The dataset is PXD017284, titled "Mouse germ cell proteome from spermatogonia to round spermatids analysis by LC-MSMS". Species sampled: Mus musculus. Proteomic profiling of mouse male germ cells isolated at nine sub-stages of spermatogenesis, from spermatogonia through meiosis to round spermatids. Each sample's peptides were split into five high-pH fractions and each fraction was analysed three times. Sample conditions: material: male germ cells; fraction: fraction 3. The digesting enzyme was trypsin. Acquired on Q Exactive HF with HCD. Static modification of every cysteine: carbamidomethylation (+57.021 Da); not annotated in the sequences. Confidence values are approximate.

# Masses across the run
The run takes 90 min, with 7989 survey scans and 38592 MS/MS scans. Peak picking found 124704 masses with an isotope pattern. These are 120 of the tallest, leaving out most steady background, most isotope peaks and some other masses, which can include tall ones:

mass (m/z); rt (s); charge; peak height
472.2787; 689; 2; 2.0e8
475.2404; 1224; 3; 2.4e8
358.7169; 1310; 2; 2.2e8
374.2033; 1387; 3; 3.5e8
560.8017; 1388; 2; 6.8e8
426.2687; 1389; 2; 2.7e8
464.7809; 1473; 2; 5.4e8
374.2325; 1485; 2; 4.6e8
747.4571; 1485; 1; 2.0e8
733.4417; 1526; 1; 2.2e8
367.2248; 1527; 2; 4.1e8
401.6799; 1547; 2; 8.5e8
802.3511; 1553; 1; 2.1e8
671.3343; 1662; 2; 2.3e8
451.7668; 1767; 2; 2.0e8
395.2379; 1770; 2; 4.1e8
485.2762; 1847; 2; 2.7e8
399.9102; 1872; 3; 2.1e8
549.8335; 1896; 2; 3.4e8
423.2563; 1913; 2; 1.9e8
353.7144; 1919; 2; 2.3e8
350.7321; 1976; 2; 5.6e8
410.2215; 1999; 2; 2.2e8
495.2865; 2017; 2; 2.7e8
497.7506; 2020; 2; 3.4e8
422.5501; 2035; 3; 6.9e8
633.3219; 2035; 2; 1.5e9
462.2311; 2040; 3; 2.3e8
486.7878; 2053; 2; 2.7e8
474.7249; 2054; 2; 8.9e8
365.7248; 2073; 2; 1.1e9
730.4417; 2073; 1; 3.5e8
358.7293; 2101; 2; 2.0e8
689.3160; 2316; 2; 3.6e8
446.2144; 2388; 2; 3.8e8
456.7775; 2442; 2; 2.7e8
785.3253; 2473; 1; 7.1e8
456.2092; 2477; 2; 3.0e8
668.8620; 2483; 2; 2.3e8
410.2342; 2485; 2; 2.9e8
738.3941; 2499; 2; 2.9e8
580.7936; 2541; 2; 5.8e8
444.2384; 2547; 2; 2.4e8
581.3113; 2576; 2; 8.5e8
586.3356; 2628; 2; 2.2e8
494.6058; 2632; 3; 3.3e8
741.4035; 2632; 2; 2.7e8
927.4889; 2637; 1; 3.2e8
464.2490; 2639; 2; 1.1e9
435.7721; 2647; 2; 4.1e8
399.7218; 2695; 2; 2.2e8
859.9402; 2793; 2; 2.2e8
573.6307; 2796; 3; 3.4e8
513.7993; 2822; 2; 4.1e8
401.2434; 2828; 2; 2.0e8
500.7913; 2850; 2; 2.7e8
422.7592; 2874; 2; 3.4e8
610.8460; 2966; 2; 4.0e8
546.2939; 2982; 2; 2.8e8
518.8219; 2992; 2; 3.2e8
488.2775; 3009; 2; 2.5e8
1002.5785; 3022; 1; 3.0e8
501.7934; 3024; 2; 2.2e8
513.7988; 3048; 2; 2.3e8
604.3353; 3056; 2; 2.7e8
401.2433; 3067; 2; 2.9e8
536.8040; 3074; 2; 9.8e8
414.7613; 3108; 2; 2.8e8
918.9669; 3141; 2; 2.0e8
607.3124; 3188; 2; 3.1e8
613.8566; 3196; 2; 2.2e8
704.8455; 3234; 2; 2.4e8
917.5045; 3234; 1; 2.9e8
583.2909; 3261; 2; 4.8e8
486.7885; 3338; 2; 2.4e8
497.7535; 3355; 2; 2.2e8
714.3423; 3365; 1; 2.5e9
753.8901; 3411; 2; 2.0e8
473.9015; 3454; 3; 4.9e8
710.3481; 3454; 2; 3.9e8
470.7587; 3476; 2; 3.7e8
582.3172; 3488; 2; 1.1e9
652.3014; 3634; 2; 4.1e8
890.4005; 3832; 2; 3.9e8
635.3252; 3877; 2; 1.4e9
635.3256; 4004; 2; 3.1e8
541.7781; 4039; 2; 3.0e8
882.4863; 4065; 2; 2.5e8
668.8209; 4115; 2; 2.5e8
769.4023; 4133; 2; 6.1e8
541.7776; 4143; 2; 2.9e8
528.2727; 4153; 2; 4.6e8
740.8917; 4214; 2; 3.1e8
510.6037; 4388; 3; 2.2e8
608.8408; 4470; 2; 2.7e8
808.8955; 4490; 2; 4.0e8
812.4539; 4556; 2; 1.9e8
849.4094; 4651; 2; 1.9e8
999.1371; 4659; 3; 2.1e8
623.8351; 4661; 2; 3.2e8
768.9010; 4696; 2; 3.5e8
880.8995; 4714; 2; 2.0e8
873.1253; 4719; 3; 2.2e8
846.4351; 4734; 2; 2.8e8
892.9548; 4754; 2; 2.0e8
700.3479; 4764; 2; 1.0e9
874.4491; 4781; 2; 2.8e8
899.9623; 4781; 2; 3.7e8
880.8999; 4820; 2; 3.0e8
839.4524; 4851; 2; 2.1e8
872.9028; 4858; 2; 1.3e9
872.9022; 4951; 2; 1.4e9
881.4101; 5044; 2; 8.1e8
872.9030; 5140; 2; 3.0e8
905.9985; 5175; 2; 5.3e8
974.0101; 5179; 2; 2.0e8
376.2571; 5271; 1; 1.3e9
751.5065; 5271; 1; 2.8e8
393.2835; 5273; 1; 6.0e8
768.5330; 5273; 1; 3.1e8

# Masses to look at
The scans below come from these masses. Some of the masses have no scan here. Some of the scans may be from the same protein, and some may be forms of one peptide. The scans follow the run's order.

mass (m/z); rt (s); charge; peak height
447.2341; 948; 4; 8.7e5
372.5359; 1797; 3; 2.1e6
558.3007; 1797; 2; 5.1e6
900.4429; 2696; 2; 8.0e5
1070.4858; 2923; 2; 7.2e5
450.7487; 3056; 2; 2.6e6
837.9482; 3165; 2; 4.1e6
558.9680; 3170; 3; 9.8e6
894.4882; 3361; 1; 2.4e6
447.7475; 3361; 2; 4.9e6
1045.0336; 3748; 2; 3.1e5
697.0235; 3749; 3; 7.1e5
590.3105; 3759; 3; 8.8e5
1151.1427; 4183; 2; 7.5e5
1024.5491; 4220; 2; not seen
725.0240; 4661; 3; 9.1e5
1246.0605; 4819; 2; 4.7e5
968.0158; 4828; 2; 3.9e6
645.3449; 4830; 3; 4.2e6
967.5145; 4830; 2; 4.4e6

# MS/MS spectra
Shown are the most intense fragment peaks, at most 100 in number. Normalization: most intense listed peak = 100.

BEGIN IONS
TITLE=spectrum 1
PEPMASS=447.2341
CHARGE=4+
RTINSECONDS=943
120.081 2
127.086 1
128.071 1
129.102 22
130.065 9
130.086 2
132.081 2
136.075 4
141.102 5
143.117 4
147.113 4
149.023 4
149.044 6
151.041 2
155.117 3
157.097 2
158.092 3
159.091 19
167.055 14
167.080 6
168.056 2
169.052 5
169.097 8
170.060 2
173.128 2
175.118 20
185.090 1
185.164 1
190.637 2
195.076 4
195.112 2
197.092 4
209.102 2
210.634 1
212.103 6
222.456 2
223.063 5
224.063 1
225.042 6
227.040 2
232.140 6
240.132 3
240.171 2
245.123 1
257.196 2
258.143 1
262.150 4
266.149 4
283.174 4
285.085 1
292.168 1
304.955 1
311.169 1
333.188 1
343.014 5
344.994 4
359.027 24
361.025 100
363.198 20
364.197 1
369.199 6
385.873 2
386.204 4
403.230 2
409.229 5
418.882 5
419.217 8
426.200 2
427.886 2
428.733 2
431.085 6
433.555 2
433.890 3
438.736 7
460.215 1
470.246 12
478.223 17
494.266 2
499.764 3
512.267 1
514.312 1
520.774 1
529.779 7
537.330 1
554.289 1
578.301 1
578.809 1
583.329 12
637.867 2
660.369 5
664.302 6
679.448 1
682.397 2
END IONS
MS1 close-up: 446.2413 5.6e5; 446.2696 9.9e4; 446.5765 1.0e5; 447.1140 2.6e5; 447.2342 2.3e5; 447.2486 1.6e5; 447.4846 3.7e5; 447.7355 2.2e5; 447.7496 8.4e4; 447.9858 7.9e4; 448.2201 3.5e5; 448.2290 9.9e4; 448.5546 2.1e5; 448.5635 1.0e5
Labelled peaks:
175.12 y1 +R
262.15 y2 +S
363.20 y3 +T
478.22 y4 +D
664.30 y5 +W
257.20 b2 +KK
129.10 b2++
158.09 y1-NH3
245.12 y2-NH3
460.22 y4-H2O
240.17 b2-NH3
386.20 QEK internal
426.20 PAQE internal
554.29 PAQEK internal
159.09 W immonium
Putative peptide: KKPAQEKPSQWDTSR, confident
Protein: Predicted gene 4779 (Gm4779, A0A1B0GR91)

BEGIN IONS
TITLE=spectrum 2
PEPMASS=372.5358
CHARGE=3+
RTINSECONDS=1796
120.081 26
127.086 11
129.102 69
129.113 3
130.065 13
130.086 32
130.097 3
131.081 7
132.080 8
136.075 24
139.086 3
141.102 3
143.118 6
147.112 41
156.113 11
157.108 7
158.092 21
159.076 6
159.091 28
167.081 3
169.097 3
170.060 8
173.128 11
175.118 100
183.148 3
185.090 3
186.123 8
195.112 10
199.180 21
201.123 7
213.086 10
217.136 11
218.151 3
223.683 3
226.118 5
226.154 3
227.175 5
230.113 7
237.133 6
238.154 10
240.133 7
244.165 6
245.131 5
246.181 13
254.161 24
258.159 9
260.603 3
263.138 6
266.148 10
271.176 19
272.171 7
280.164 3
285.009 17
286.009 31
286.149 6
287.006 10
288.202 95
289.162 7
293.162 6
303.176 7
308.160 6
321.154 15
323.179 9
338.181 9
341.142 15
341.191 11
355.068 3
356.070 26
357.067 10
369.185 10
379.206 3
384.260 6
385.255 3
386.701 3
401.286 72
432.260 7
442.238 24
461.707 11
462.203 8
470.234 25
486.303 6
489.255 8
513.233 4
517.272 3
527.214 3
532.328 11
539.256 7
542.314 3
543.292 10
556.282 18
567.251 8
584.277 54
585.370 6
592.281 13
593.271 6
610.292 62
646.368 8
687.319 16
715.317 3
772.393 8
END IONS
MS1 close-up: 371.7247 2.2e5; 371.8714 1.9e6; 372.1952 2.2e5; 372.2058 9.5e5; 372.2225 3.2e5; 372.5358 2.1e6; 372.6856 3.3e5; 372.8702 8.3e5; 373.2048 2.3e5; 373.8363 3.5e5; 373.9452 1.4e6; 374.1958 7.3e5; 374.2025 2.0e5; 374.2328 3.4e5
Labelled peaks:
175.12 y1 +R
288.20 y2 +I
401.29 y3 +L
532.33 y4 +M
646.37 y5 +N
254.16 b2 +RP
341.19 b3 +S
470.23 b4 +E
584.28 b5 +N
715.32 b6 +M
157.11 y1-H2O
158.09 y1-NH3
271.18 y2-NH3
384.26 y3-NH3
379.21 y6-H2O++
237.13 b2-NH3
323.18 b3-H2O
567.25 b5-NH3
129.11 a1
442.24 a4
556.28 a5
687.32 a6
Putative peptide: RPSENMLIR, confident
Protein: E3 ubiquitin-protein ligase MYCBP2 (Mycbp2, Q7TPH6)

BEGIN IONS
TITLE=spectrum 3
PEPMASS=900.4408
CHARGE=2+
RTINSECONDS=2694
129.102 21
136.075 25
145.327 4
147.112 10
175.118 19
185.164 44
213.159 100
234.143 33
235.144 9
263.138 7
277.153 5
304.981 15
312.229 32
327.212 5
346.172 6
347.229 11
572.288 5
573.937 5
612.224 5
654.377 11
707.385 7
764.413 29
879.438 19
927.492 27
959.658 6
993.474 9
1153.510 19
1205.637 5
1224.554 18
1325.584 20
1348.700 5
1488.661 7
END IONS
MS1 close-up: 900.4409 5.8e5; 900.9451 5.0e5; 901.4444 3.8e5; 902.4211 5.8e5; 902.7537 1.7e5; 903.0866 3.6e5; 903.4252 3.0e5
Labelled peaks:
147.11 y1 +K
234.14 y2 +S
347.23 y3 +I
707.39 y7
764.41 y8 +G
879.44 y9 +N(+0.98)
993.47 y10 +N
1153.51 y11 +C
1224.55 y12 +A
1325.58 y13 +T
1488.66 y14 +Y
213.16 b2 +IV
312.23 b3 +V
129.10 y1-H2O
185.16 a2
235.14 VY-CO internal
263.14 VY internal
136.08 Y immonium
Putative peptide: IVVYTACNN(+0.98)GSSSVISK, confident
Protein: E3 ubiquitin-protein ligase MYCBP2 (Mycbp2, Q7TPH6)

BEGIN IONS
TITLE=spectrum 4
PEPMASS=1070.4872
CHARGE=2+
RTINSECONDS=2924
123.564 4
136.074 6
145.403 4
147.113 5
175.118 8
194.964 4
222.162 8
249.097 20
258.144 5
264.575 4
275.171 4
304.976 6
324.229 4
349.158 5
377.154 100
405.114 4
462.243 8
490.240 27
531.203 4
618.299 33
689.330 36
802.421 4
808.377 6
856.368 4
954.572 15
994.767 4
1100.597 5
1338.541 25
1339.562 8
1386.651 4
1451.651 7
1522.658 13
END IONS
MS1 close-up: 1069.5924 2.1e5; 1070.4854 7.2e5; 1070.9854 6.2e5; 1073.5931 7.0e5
Labelled peaks:
147.11 y1 +K
275.17 y2 +Q
808.38 y6
1338.54 y11
1451.65 y12 +I
1522.66 y13 +A
249.10 b2 +(-17.03)-QH
377.15 b3 +Q
490.24 b4 +I
618.30 b5 +Q
689.33 b6 +A
802.42 b7 +I
258.14 y2-NH3
349.16 a3
462.24 a4
Putative peptide: (-17.03)-QHQIQAIGGCQQCEMLQK, confident
Protein: Predicted gene 4779 (Gm4779, A0A1B0GR91)

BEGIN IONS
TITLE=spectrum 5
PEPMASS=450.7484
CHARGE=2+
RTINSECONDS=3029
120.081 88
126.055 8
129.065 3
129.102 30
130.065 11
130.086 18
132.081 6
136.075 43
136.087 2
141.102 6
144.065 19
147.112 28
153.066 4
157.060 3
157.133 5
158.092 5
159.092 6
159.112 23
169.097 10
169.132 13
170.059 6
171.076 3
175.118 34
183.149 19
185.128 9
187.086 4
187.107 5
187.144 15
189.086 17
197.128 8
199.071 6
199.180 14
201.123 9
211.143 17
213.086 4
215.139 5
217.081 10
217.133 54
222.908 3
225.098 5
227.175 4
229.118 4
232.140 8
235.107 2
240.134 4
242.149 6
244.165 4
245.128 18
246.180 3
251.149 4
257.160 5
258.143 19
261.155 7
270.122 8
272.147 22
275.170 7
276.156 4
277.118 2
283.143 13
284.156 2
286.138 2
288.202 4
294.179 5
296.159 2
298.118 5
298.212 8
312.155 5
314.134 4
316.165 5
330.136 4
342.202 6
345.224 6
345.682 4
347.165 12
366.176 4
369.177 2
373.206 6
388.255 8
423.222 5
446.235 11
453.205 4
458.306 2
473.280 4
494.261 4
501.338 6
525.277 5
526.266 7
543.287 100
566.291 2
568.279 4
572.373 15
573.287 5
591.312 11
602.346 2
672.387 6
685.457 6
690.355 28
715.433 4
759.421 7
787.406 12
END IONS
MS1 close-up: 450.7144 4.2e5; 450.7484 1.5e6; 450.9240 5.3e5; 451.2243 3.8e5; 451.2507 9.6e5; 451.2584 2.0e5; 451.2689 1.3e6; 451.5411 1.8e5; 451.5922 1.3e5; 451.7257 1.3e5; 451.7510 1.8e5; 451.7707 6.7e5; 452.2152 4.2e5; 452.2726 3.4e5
Labelled peaks:
175.12 y1 +R
347.17 y3 +GD
446.24 y4 +V
543.29 y5 +P
272.15 y5++
690.36 y6 +F
345.68 y6++
787.41 y7 +P
211.14 b2 +LP
158.09 y1-NH3
330.14 y3-NH3
525.28 y5-H2O
526.27 y5-NH3
183.15 a2
369.18 PVGD internal
120.08 F immonium
Putative peptide: LPFPVGDR, confident
Protein: Predicted gene 4779 (Gm4779, A0A1B0GR91)

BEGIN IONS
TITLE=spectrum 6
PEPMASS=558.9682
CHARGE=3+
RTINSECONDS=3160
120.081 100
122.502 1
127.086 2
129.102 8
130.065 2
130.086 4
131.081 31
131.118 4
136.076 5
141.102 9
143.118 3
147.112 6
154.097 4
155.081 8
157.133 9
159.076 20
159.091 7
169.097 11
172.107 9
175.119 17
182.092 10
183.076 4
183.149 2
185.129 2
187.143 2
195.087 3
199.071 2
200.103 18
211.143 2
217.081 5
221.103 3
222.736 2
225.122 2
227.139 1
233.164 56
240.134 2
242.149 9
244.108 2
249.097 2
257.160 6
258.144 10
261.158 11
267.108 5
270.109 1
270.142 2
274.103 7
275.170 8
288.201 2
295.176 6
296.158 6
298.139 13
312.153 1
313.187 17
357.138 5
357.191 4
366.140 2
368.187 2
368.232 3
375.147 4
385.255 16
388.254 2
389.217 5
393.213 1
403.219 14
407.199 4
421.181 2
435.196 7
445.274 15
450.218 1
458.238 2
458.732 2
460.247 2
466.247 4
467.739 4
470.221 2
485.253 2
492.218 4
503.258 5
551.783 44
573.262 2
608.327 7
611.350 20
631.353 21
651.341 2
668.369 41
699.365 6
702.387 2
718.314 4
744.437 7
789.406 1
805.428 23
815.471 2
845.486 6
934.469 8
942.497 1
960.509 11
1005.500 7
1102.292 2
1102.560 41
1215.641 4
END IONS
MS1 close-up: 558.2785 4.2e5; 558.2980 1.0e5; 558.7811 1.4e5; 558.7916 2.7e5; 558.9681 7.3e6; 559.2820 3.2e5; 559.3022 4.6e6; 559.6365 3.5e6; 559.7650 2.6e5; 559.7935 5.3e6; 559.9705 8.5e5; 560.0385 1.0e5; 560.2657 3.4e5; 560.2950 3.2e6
Labelled peaks:
175.12 y1 +R
288.20 y2 +L
385.26 y3 +P
611.35 y5 +PE
668.37 y6 +G
805.43 y7 +H
403.22 y7++
934.47 y8 +E
467.74 y8++
1005.50 y9 +A
503.26 y9++
1102.56 y10 +P
551.78 y10++
1215.64 y11 +L
608.33 y11++
261.16 b2 +FL
389.22 b3 +Q
368.23 y3-NH3
651.34 y6-NH3
458.73 y8-H2O++
699.37 y13-NH3++
233.16 a2
127.09 GP-CO internal
141.10 PA-CO internal
155.08 GP internal
157.13 AL-CO internal
169.10 PA internal
172.11 QA-CO internal
183.15 LP-CO internal
185.13 AL internal
195.09 HG internal
200.10 QA internal
211.14 LP internal
242.15 LQ internal
249.10 EH-H2O internal
267.11 EH internal
298.14 PAE internal
313.19 LQA internal
421.18 EHGP internal
435.20 PAEH internal
492.22 PAEHG internal
120.08 F immonium
Putative peptide: FLQALPAEHGPEPLR, confident
Protein: Chromodomain-helicase-DNA-binding protein 1-like (Chd1l, Q9CXF7)

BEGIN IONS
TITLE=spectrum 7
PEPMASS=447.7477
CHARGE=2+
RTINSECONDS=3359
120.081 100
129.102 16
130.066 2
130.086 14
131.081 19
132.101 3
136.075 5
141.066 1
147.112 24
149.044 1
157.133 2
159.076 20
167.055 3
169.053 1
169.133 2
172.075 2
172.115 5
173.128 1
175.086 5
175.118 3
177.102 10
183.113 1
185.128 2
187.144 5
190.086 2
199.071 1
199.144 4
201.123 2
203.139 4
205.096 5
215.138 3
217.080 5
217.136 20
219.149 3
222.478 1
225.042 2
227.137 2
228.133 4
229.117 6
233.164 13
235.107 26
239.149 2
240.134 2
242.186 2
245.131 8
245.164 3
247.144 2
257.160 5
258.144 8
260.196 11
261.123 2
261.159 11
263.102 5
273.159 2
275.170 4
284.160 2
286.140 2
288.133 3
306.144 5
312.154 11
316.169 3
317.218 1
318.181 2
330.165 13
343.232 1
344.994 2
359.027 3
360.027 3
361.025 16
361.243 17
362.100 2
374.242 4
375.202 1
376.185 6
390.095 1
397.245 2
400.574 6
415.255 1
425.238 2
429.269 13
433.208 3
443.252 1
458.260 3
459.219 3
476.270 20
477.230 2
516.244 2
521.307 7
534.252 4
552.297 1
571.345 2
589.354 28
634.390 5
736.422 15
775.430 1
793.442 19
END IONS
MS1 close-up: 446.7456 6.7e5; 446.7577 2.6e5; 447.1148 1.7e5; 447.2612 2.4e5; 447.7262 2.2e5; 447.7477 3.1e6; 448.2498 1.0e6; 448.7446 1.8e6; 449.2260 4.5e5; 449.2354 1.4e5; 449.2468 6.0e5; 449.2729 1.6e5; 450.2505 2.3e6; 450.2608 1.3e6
Labelled peaks:
147.11 y1 +K
260.20 y2 +L
361.24 y3 +T
476.27 y4 +D
589.35 y5 +L
736.42 y6 +F
793.44 y7 +G
159.08 b2 +TG
306.14 b3 +F
534.25 b5 +LD
129.10 y1-H2O
130.09 y1-NH3
242.19 y2-H2O
343.23 y3-H2O
458.26 y4-H2O
571.35 y5-H2O
775.43 y7-H2O
141.07 b2-H2O
288.13 b3-H2O
516.24 b5-H2O
131.08 a2
177.10 GF-CO internal
187.14 TL-CO internal
199.07 DT-H2O internal
201.12 LD-CO internal
205.10 GF internal
215.14 TL internal
217.08 DT internal
229.12 LD internal
233.16 FL-CO internal
261.16 FL internal
312.15 LDT-H2O internal
318.18 GFL internal
330.17 LDT internal
376.19 FLD internal
433.21 GFLD internal
443.25 LDTL internal
477.23 FLDT internal
120.08 F immonium
Putative peptide: TGFLDTLK, confident
Protein: Cyclin-dependent kinase 4 inhibitor D (Cdkn2d, Q60773)

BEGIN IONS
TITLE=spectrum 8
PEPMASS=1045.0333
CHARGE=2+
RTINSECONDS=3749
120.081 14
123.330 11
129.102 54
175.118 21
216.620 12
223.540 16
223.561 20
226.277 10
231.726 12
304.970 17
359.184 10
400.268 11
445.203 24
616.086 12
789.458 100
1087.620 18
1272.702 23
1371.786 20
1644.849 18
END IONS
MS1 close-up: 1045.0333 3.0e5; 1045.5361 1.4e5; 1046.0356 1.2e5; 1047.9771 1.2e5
Labelled peaks:
175.12 y1 +R
789.46 y6
1087.62 y9 +GQI
1272.70 y11 +NA
1371.79 y12 +V
1644.85 y15 +GTD
445.20 b4
Putative peptide: KSNN(+0.98)GTDVNAGQIPQLLYR, fairly confident
Protein: E3 ubiquitin-protein ligase MYCBP2 (Mycbp2, Q7TPH6)

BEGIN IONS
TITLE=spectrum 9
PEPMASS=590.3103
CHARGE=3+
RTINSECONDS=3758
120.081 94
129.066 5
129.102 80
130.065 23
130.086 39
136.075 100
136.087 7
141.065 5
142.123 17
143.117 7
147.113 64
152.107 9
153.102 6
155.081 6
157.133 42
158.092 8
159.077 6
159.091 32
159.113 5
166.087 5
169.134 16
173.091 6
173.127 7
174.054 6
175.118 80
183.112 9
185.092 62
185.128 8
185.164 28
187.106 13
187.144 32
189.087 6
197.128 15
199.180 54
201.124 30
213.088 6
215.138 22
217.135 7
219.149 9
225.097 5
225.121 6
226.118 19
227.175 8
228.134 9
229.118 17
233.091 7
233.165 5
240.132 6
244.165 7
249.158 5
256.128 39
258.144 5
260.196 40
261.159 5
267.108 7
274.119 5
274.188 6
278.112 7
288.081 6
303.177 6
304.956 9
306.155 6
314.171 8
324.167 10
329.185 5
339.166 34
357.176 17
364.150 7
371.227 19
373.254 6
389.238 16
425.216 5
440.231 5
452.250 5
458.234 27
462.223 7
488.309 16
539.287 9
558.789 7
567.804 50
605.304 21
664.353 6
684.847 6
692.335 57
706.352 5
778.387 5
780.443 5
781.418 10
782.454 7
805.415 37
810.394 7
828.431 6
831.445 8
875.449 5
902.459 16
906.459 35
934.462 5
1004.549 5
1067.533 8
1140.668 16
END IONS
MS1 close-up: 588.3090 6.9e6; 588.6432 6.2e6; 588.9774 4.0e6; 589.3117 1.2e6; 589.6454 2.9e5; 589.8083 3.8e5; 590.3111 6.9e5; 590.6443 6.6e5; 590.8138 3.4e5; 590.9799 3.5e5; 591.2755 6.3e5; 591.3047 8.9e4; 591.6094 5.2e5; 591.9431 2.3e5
Labelled peaks:
147.11 y1 +K
260.20 y2 +L
389.24 y3 +E
488.31 y4 +V
875.45 y7 +NSW
684.85 y11++
828.43 y14++ +TSV
215.14 b2 +LT
129.10 y1-H2O
130.09 y1-NH3
371.23 y3-H2O
329.19 y5-NH3++
197.13 b2-H2O
187.14 a2
159.09 W immonium
Putative peptide: LTSVHENLNSWVELK, confident
Protein: E3 ubiquitin-protein ligase MYCBP2 (Mycbp2, Q7TPH6)

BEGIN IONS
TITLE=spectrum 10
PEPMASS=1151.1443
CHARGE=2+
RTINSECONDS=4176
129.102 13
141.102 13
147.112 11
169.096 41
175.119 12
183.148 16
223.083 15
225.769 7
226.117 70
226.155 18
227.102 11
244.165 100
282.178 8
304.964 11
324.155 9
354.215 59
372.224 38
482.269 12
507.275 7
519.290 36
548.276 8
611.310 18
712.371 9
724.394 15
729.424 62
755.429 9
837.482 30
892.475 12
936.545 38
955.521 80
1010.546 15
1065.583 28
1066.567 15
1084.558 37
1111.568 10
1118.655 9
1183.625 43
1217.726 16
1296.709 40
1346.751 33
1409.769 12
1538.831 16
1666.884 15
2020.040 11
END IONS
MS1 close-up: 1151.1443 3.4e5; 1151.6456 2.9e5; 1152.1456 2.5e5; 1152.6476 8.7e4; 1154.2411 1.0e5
Labelled peaks:
147.11 y1 +K
244.17 y2 +P
372.22 y4 +GA
519.29 y5 +F
729.42 y7 +PL
955.52 y9 +PE
1084.56 y10 +E
1183.63 y11 +V
1296.71 y12 +L
1409.77 y13 +I
1538.83 y14 +E
1666.88 y15 +Q
1010.55 y18++ +PQK
169.10 b2 +AP
282.18 b3 +I
892.48 b8
1118.66 b10 +IL
1217.73 b11 +V
1346.75 b12 +E
129.10 y1-H2O
226.16 y2-H2O
1066.57 y10-H2O
141.10 a2
226.12 PQ internal
227.10 EP internal
324.16 PEP internal
482.27 PQKQ internal
611.31 PQKQE internal
724.39 PQKQEI internal
Putative peptide: APIPQKQEILVEPEPLFGAPK, confident
Protein: a variant or close relative of UBX domain-containing protein 7 (Ubxn7, Q6P5G6)

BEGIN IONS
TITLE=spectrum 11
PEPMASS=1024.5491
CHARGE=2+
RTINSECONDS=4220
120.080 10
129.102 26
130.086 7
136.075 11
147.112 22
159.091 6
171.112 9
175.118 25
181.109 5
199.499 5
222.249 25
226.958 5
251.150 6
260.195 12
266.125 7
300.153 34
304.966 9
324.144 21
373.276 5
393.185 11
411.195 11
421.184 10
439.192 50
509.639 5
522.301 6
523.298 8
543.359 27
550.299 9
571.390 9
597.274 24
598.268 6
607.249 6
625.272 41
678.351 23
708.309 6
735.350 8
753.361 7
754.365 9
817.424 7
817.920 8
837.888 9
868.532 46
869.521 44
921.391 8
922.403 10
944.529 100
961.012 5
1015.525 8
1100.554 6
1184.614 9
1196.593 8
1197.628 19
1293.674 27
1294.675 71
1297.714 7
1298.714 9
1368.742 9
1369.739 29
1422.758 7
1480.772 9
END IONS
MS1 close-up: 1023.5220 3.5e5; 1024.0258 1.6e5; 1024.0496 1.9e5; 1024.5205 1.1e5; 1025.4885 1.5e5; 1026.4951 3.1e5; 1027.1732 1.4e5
Labelled peaks:
175.12 y1 +R
543.36 y5
868.53 y8 +PID
1184.61 y11 +NSD
1297.71 y12 +L
1368.74 y13 +A
817.42 y15++ +HQ
171.11 b2 +VA
300.15 b3 +E
550.30 b5 +IH
678.35 b6 +Q
522.30 a5
817.92 y15++ M+1
1298.71 y12 M+1
1369.74 y13 M+1
Putative peptide: VAEIHQALNSDPIDLAALR selected as M+2, confident
Protein: TBC1 domain family member 20 (Tbc1d20, Q9D9I4)

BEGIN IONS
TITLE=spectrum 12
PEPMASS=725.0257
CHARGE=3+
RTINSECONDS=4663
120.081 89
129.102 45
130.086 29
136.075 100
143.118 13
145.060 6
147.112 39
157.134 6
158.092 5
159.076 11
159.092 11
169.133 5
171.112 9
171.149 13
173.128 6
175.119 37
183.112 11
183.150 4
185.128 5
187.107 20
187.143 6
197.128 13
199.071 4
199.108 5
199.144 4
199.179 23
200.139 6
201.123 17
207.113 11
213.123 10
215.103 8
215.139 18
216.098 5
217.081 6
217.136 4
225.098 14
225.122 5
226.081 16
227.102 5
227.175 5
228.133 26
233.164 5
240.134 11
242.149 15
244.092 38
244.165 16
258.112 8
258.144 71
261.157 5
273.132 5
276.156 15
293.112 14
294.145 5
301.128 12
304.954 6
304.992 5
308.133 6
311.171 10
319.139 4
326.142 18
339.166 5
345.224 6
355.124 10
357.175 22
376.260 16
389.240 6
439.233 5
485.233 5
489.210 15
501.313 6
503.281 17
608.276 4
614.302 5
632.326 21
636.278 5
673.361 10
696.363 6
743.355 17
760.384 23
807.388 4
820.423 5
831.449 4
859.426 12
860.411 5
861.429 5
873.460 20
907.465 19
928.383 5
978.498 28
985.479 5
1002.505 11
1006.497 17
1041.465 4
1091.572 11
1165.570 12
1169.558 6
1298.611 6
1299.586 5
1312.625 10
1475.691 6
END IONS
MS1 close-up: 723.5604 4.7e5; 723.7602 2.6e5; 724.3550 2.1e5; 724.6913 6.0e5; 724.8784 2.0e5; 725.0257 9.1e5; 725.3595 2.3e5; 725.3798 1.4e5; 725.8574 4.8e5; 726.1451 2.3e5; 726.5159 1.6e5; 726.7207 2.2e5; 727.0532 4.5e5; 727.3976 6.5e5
Labelled peaks:
147.11 y1 +K
276.16 y2 +E
389.24 y3 +L
503.28 y4 +N
632.33 y5 +E
760.38 y6 +Q
873.46 y7 +L
1002.51 y8 +E
1165.57 y9 +Y
1312.63 y10 +F
1475.69 y11 +Y
145.06 b2 +SG
258.14 b3 +L
696.36 b7
859.43 b8 +Y
1006.50 b9 +F
1169.56 b10 +Y
1298.61 b11 +E
129.10 y1-H2O
130.09 y1-NH3
614.30 y5-H2O
743.36 y6-NH3
985.48 y8-NH3
240.13 b3-H2O
978.50 a9
143.12 GL-CO internal
171.11 GL internal
187.14 IT-CO internal
197.13 IT-H2O internal
199.18 LI-CO internal
200.14 NL-CO internal
215.14 IT internal
216.10 EN-CO internal
225.10 SH internal
226.08 EN-H2O internal
227.18 LI internal
228.13 NL internal
242.15 LQ internal
244.09 EN internal
273.13 HY-CO internal
293.11 YE internal
301.13 HY internal
308.13 TSH-H2O internal
326.14 TSH internal
339.17 ENL-H2O internal
357.18 ENL internal
485.23 LQEN internal
489.21 TSHY internal
120.08 F immonium
136.08 Y immonium
Putative peptide: SGLITSHYFYELQENLEK selected as M+2, confident
Protein: Microtubule-associated serine/threonine-protein kinase 2 (Mast2, Q60592)

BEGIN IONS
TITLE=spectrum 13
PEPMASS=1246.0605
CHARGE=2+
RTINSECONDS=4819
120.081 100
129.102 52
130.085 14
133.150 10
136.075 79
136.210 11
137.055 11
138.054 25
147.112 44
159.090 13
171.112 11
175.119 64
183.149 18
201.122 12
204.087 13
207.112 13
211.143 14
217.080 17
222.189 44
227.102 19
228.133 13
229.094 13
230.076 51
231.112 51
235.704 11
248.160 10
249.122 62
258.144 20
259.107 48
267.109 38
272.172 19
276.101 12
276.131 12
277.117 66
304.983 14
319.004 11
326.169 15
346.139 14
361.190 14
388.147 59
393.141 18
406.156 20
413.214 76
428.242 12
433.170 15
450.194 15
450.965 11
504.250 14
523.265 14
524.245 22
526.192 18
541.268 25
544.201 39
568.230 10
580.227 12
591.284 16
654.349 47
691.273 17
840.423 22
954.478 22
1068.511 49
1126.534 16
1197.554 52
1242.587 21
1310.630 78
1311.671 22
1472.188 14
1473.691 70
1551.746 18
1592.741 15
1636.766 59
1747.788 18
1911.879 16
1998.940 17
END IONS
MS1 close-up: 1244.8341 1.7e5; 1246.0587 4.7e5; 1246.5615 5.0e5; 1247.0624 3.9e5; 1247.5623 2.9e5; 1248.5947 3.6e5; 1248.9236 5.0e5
Labelled peaks:
147.11 y1 +K
413.21 y3 +HE
541.27 y4 +Q
654.35 y5 +L
840.42 y6 +W
954.48 y7 +N
1068.51 y8 +N
1197.55 y9 +E
1310.63 y10 +L
1473.69 y11 +Y
1636.77 y12 +Y
1911.88 y14 +FQ
1998.94 y15 +S
277.12 b2 +EF
406.16 b3 +E
580.23 b5 +SS
129.10 y1-H2O
130.09 y1-NH3
258.14 y2-H2O
523.27 y4-H2O
524.25 y4-NH3
1747.79 y13-NH3
259.11 b2-H2O
388.15 b3-H2O
249.12 a2
217.08 ES internal
267.11 HE internal
276.13 FQ internal
450.19 SSFQ internal
120.08 F immonium
136.08 Y immonium
159.09 W immonium
Putative peptide: EFESSFQYYLENNWLQHEK, confident
Protein: Small ribosomal subunit protein mS29 (Dap3, Q9ER88)

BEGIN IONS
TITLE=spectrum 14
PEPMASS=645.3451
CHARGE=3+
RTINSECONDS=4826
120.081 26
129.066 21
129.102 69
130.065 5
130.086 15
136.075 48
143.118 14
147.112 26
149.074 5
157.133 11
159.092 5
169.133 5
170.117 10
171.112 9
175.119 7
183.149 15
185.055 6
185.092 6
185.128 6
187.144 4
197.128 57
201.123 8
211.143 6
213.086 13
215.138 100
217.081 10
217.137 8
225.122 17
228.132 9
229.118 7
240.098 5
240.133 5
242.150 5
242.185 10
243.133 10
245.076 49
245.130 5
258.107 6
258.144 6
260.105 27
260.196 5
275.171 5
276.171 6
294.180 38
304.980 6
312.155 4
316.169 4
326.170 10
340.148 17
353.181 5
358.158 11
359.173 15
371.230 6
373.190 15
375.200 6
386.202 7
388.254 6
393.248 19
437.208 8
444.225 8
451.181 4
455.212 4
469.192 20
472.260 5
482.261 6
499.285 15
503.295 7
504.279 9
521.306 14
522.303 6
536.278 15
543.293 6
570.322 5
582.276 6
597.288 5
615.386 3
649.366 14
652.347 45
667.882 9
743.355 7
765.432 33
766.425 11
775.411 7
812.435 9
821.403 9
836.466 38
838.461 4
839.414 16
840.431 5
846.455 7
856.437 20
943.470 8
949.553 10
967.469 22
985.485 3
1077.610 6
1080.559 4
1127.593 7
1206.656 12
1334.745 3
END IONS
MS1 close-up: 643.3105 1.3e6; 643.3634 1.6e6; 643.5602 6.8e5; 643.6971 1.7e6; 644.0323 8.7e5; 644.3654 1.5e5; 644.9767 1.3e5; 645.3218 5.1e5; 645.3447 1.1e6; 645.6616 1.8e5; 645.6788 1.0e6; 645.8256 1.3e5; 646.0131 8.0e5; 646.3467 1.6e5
Labelled peaks:
147.11 y1 +K
294.18 y2 +F
393.25 y3 +V
197.13 y3++
521.31 y4 +Q
652.35 y5 +M
765.43 y6 +I
836.47 y7 +A
949.55 y8 +L
1077.61 y9 +Q
1206.66 y10 +E
1334.75 y11 +K
667.88 y11++
846.46 y14++ +DEL
243.13 b2 +EI
358.16 b3 +D
985.49 b8
129.10 y1-H2O
130.09 y1-NH3
276.17 y2-H2O
503.30 y4-H2O
504.28 y4-NH3
225.12 b2-H2O
340.15 b3-H2O
469.19 b4-H2O
582.28 b5-H2O
839.41 b7-H2O
967.47 b8-H2O
1080.56 b9-H2O
215.14 a2
157.13 LA-CO internal
185.13 LA internal
201.12 ID-CO internal
217.08 DE-CO internal
217.14 IM-CO internal
228.13 QV internal
229.12 ID internal
240.10 EQ-H2O internal
240.13 KE-H2O internal
242.15 QL internal
242.19 LK internal
245.08 DE internal
245.13 IM internal
258.11 EQ internal
258.14 KE internal
260.11 MQ internal
316.17 AIM internal
359.17 MQV internal
371.23 ELK internal
373.19 IMQ internal
375.20 QVF internal
386.20 KEQ internal
444.23 AIMQ internal
472.26 IMQV internal
499.29 LKEQ internal
120.08 F immonium
Putative peptide: EIDELKEQLAIMQVFK, confident
Protein: Predicted gene 4779 (Gm4779, A0A1B0GR91)

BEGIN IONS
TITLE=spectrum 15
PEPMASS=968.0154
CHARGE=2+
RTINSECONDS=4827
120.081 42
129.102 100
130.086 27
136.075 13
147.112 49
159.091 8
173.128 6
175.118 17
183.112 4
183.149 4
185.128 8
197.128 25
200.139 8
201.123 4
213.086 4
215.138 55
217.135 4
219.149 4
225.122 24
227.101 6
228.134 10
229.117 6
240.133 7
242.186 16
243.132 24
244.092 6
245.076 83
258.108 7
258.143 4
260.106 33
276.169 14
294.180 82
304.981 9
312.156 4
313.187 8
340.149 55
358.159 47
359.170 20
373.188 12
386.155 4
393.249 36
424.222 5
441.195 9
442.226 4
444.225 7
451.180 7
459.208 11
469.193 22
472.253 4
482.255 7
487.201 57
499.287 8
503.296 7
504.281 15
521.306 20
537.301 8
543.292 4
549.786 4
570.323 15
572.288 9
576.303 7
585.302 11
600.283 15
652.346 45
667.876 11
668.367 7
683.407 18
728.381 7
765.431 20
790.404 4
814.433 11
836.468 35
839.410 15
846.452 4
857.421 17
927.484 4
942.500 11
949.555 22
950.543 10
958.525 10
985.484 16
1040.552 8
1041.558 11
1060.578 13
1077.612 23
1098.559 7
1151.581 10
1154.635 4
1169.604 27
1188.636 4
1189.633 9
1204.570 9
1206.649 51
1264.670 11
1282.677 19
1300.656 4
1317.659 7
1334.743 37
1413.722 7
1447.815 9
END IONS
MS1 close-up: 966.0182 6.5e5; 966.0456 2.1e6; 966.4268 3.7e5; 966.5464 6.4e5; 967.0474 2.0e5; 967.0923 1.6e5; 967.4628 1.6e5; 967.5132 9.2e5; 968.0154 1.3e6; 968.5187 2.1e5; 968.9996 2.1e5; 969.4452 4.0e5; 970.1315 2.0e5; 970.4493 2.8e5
Labelled peaks:
147.11 y1 +K
294.18 y2 +F
393.25 y3 +V
521.31 y4 +Q
652.35 y5 +M
765.43 y6 +I
836.47 y7 +A
949.56 y8 +L
1077.61 y9 +Q
1206.65 y10 +E
1334.74 y11 +K
667.88 y11++
1447.82 y12 +L
846.45 y14++ +DE
243.13 b2 +EI
358.16 b3 +D
487.20 b4 +E
600.28 b5 +L
728.38 b6 +K
857.42 b7 +E
985.48 b8 +Q
1098.56 b9 +L
549.79 b9++
1169.60 b10 +A
585.30 b10++
1282.68 b11 +I
1413.72 b12 +M
129.10 y1-H2O
130.09 y1-NH3
276.17 y2-H2O
503.30 y4-H2O
504.28 y4-NH3
1060.58 y9-NH3
1188.64 y10-H2O
1189.63 y10-NH3
225.12 b2-H2O
340.15 b3-H2O
469.19 b4-H2O
839.41 b7-H2O
1151.58 b10-H2O
576.30 b10-H2O++
1264.67 b11-H2O
215.14 a2
459.21 a4
572.29 a5
185.13 LA internal
200.14 QV-CO internal
201.12 ID-CO internal
228.13 QV internal
229.12 ID internal
240.13 KE-H2O internal
242.19 LK internal
245.08 DE internal
258.11 EQ internal
258.14 KE internal
260.11 MQ internal
313.19 QLA internal
373.19 IMQ internal
442.23 EQLA internal
444.23 AIMQ internal
499.29 LKEQ internal
120.08 F immonium
Putative peptide: EIDELKEQLAIMQVFK selected as M+1, confident
Protein: Predicted gene 4779 (Gm4779, A0A1B0GR91)

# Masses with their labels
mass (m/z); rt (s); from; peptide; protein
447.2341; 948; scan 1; KKPAQEKPSQWDTSR; Predicted gene 4779 (A0A1B0GR91)
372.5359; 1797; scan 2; RPSENMLIR; Mycbp2
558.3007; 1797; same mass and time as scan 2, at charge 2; RPSENMLIR; Mycbp2
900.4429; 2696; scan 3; IVVYTACNN(+0.98)GSSSVISK; Mycbp2
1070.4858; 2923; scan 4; (-17.03)-QHQIQAIGGCQQCEMLQK; Predicted gene 4779 (A0A1B0GR91)
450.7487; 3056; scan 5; LPFPVGDR; Predicted gene 4779 (A0A1B0GR91)
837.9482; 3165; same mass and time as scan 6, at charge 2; FLQALPAEHGPEPLR; Chd1l
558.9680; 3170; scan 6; FLQALPAEHGPEPLR; Chd1l
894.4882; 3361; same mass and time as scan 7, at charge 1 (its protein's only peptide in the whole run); TGFLDTLK; Cdkn2d (rests on one peptide)
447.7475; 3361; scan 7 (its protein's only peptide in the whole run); TGFLDTLK; Cdkn2d (rests on one peptide)
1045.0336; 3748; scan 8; KSNN(+0.98)GTDVNAGQIPQLLYR; Mycbp2
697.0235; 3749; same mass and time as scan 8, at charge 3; KSNN(+0.98)GTDVNAGQIPQLLYR; Mycbp2
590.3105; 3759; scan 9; LTSVHENLNSWVELK; Mycbp2
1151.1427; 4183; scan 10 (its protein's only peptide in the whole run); APIPQKQEILVEPEPLFGAPK; a variant or close relative of Ubxn7 (rests on one peptide)
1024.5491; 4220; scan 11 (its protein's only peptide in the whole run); VAEIHQALNSDPIDLAALR selected as M+2; Tbc1d20 (rests on one peptide)
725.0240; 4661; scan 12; SGLITSHYFYELQENLEK selected as M+2; Mast2
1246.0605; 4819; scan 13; EFESSFQYYLENNWLQHEK; Dap3
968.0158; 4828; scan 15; EIDELKEQLAIMQVFK selected as M+1; Predicted gene 4779 (A0A1B0GR91)
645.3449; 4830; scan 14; EIDELKEQLAIMQVFK; Predicted gene 4779 (A0A1B0GR91)
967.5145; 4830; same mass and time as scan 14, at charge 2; EIDELKEQLAIMQVFK; Predicted gene 4779 (A0A1B0GR91)

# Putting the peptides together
- Scans 1, 4, 5, 14 and 15: 4 peptides of Predicted gene 4779 (Gm4779, A0A1B0GR91). These scans cover residues 356-370 and 514-555 of its 561 residues.
- Scans 2, 3, 8 and 9: 4 peptides of E3 ubiquitin-protein ligase MYCBP2 (Mycbp2, Q7TPH6). These scans cover residues 639-655, 1367-1385, 2080-2094 and 2391-2399 of its 4749 residues.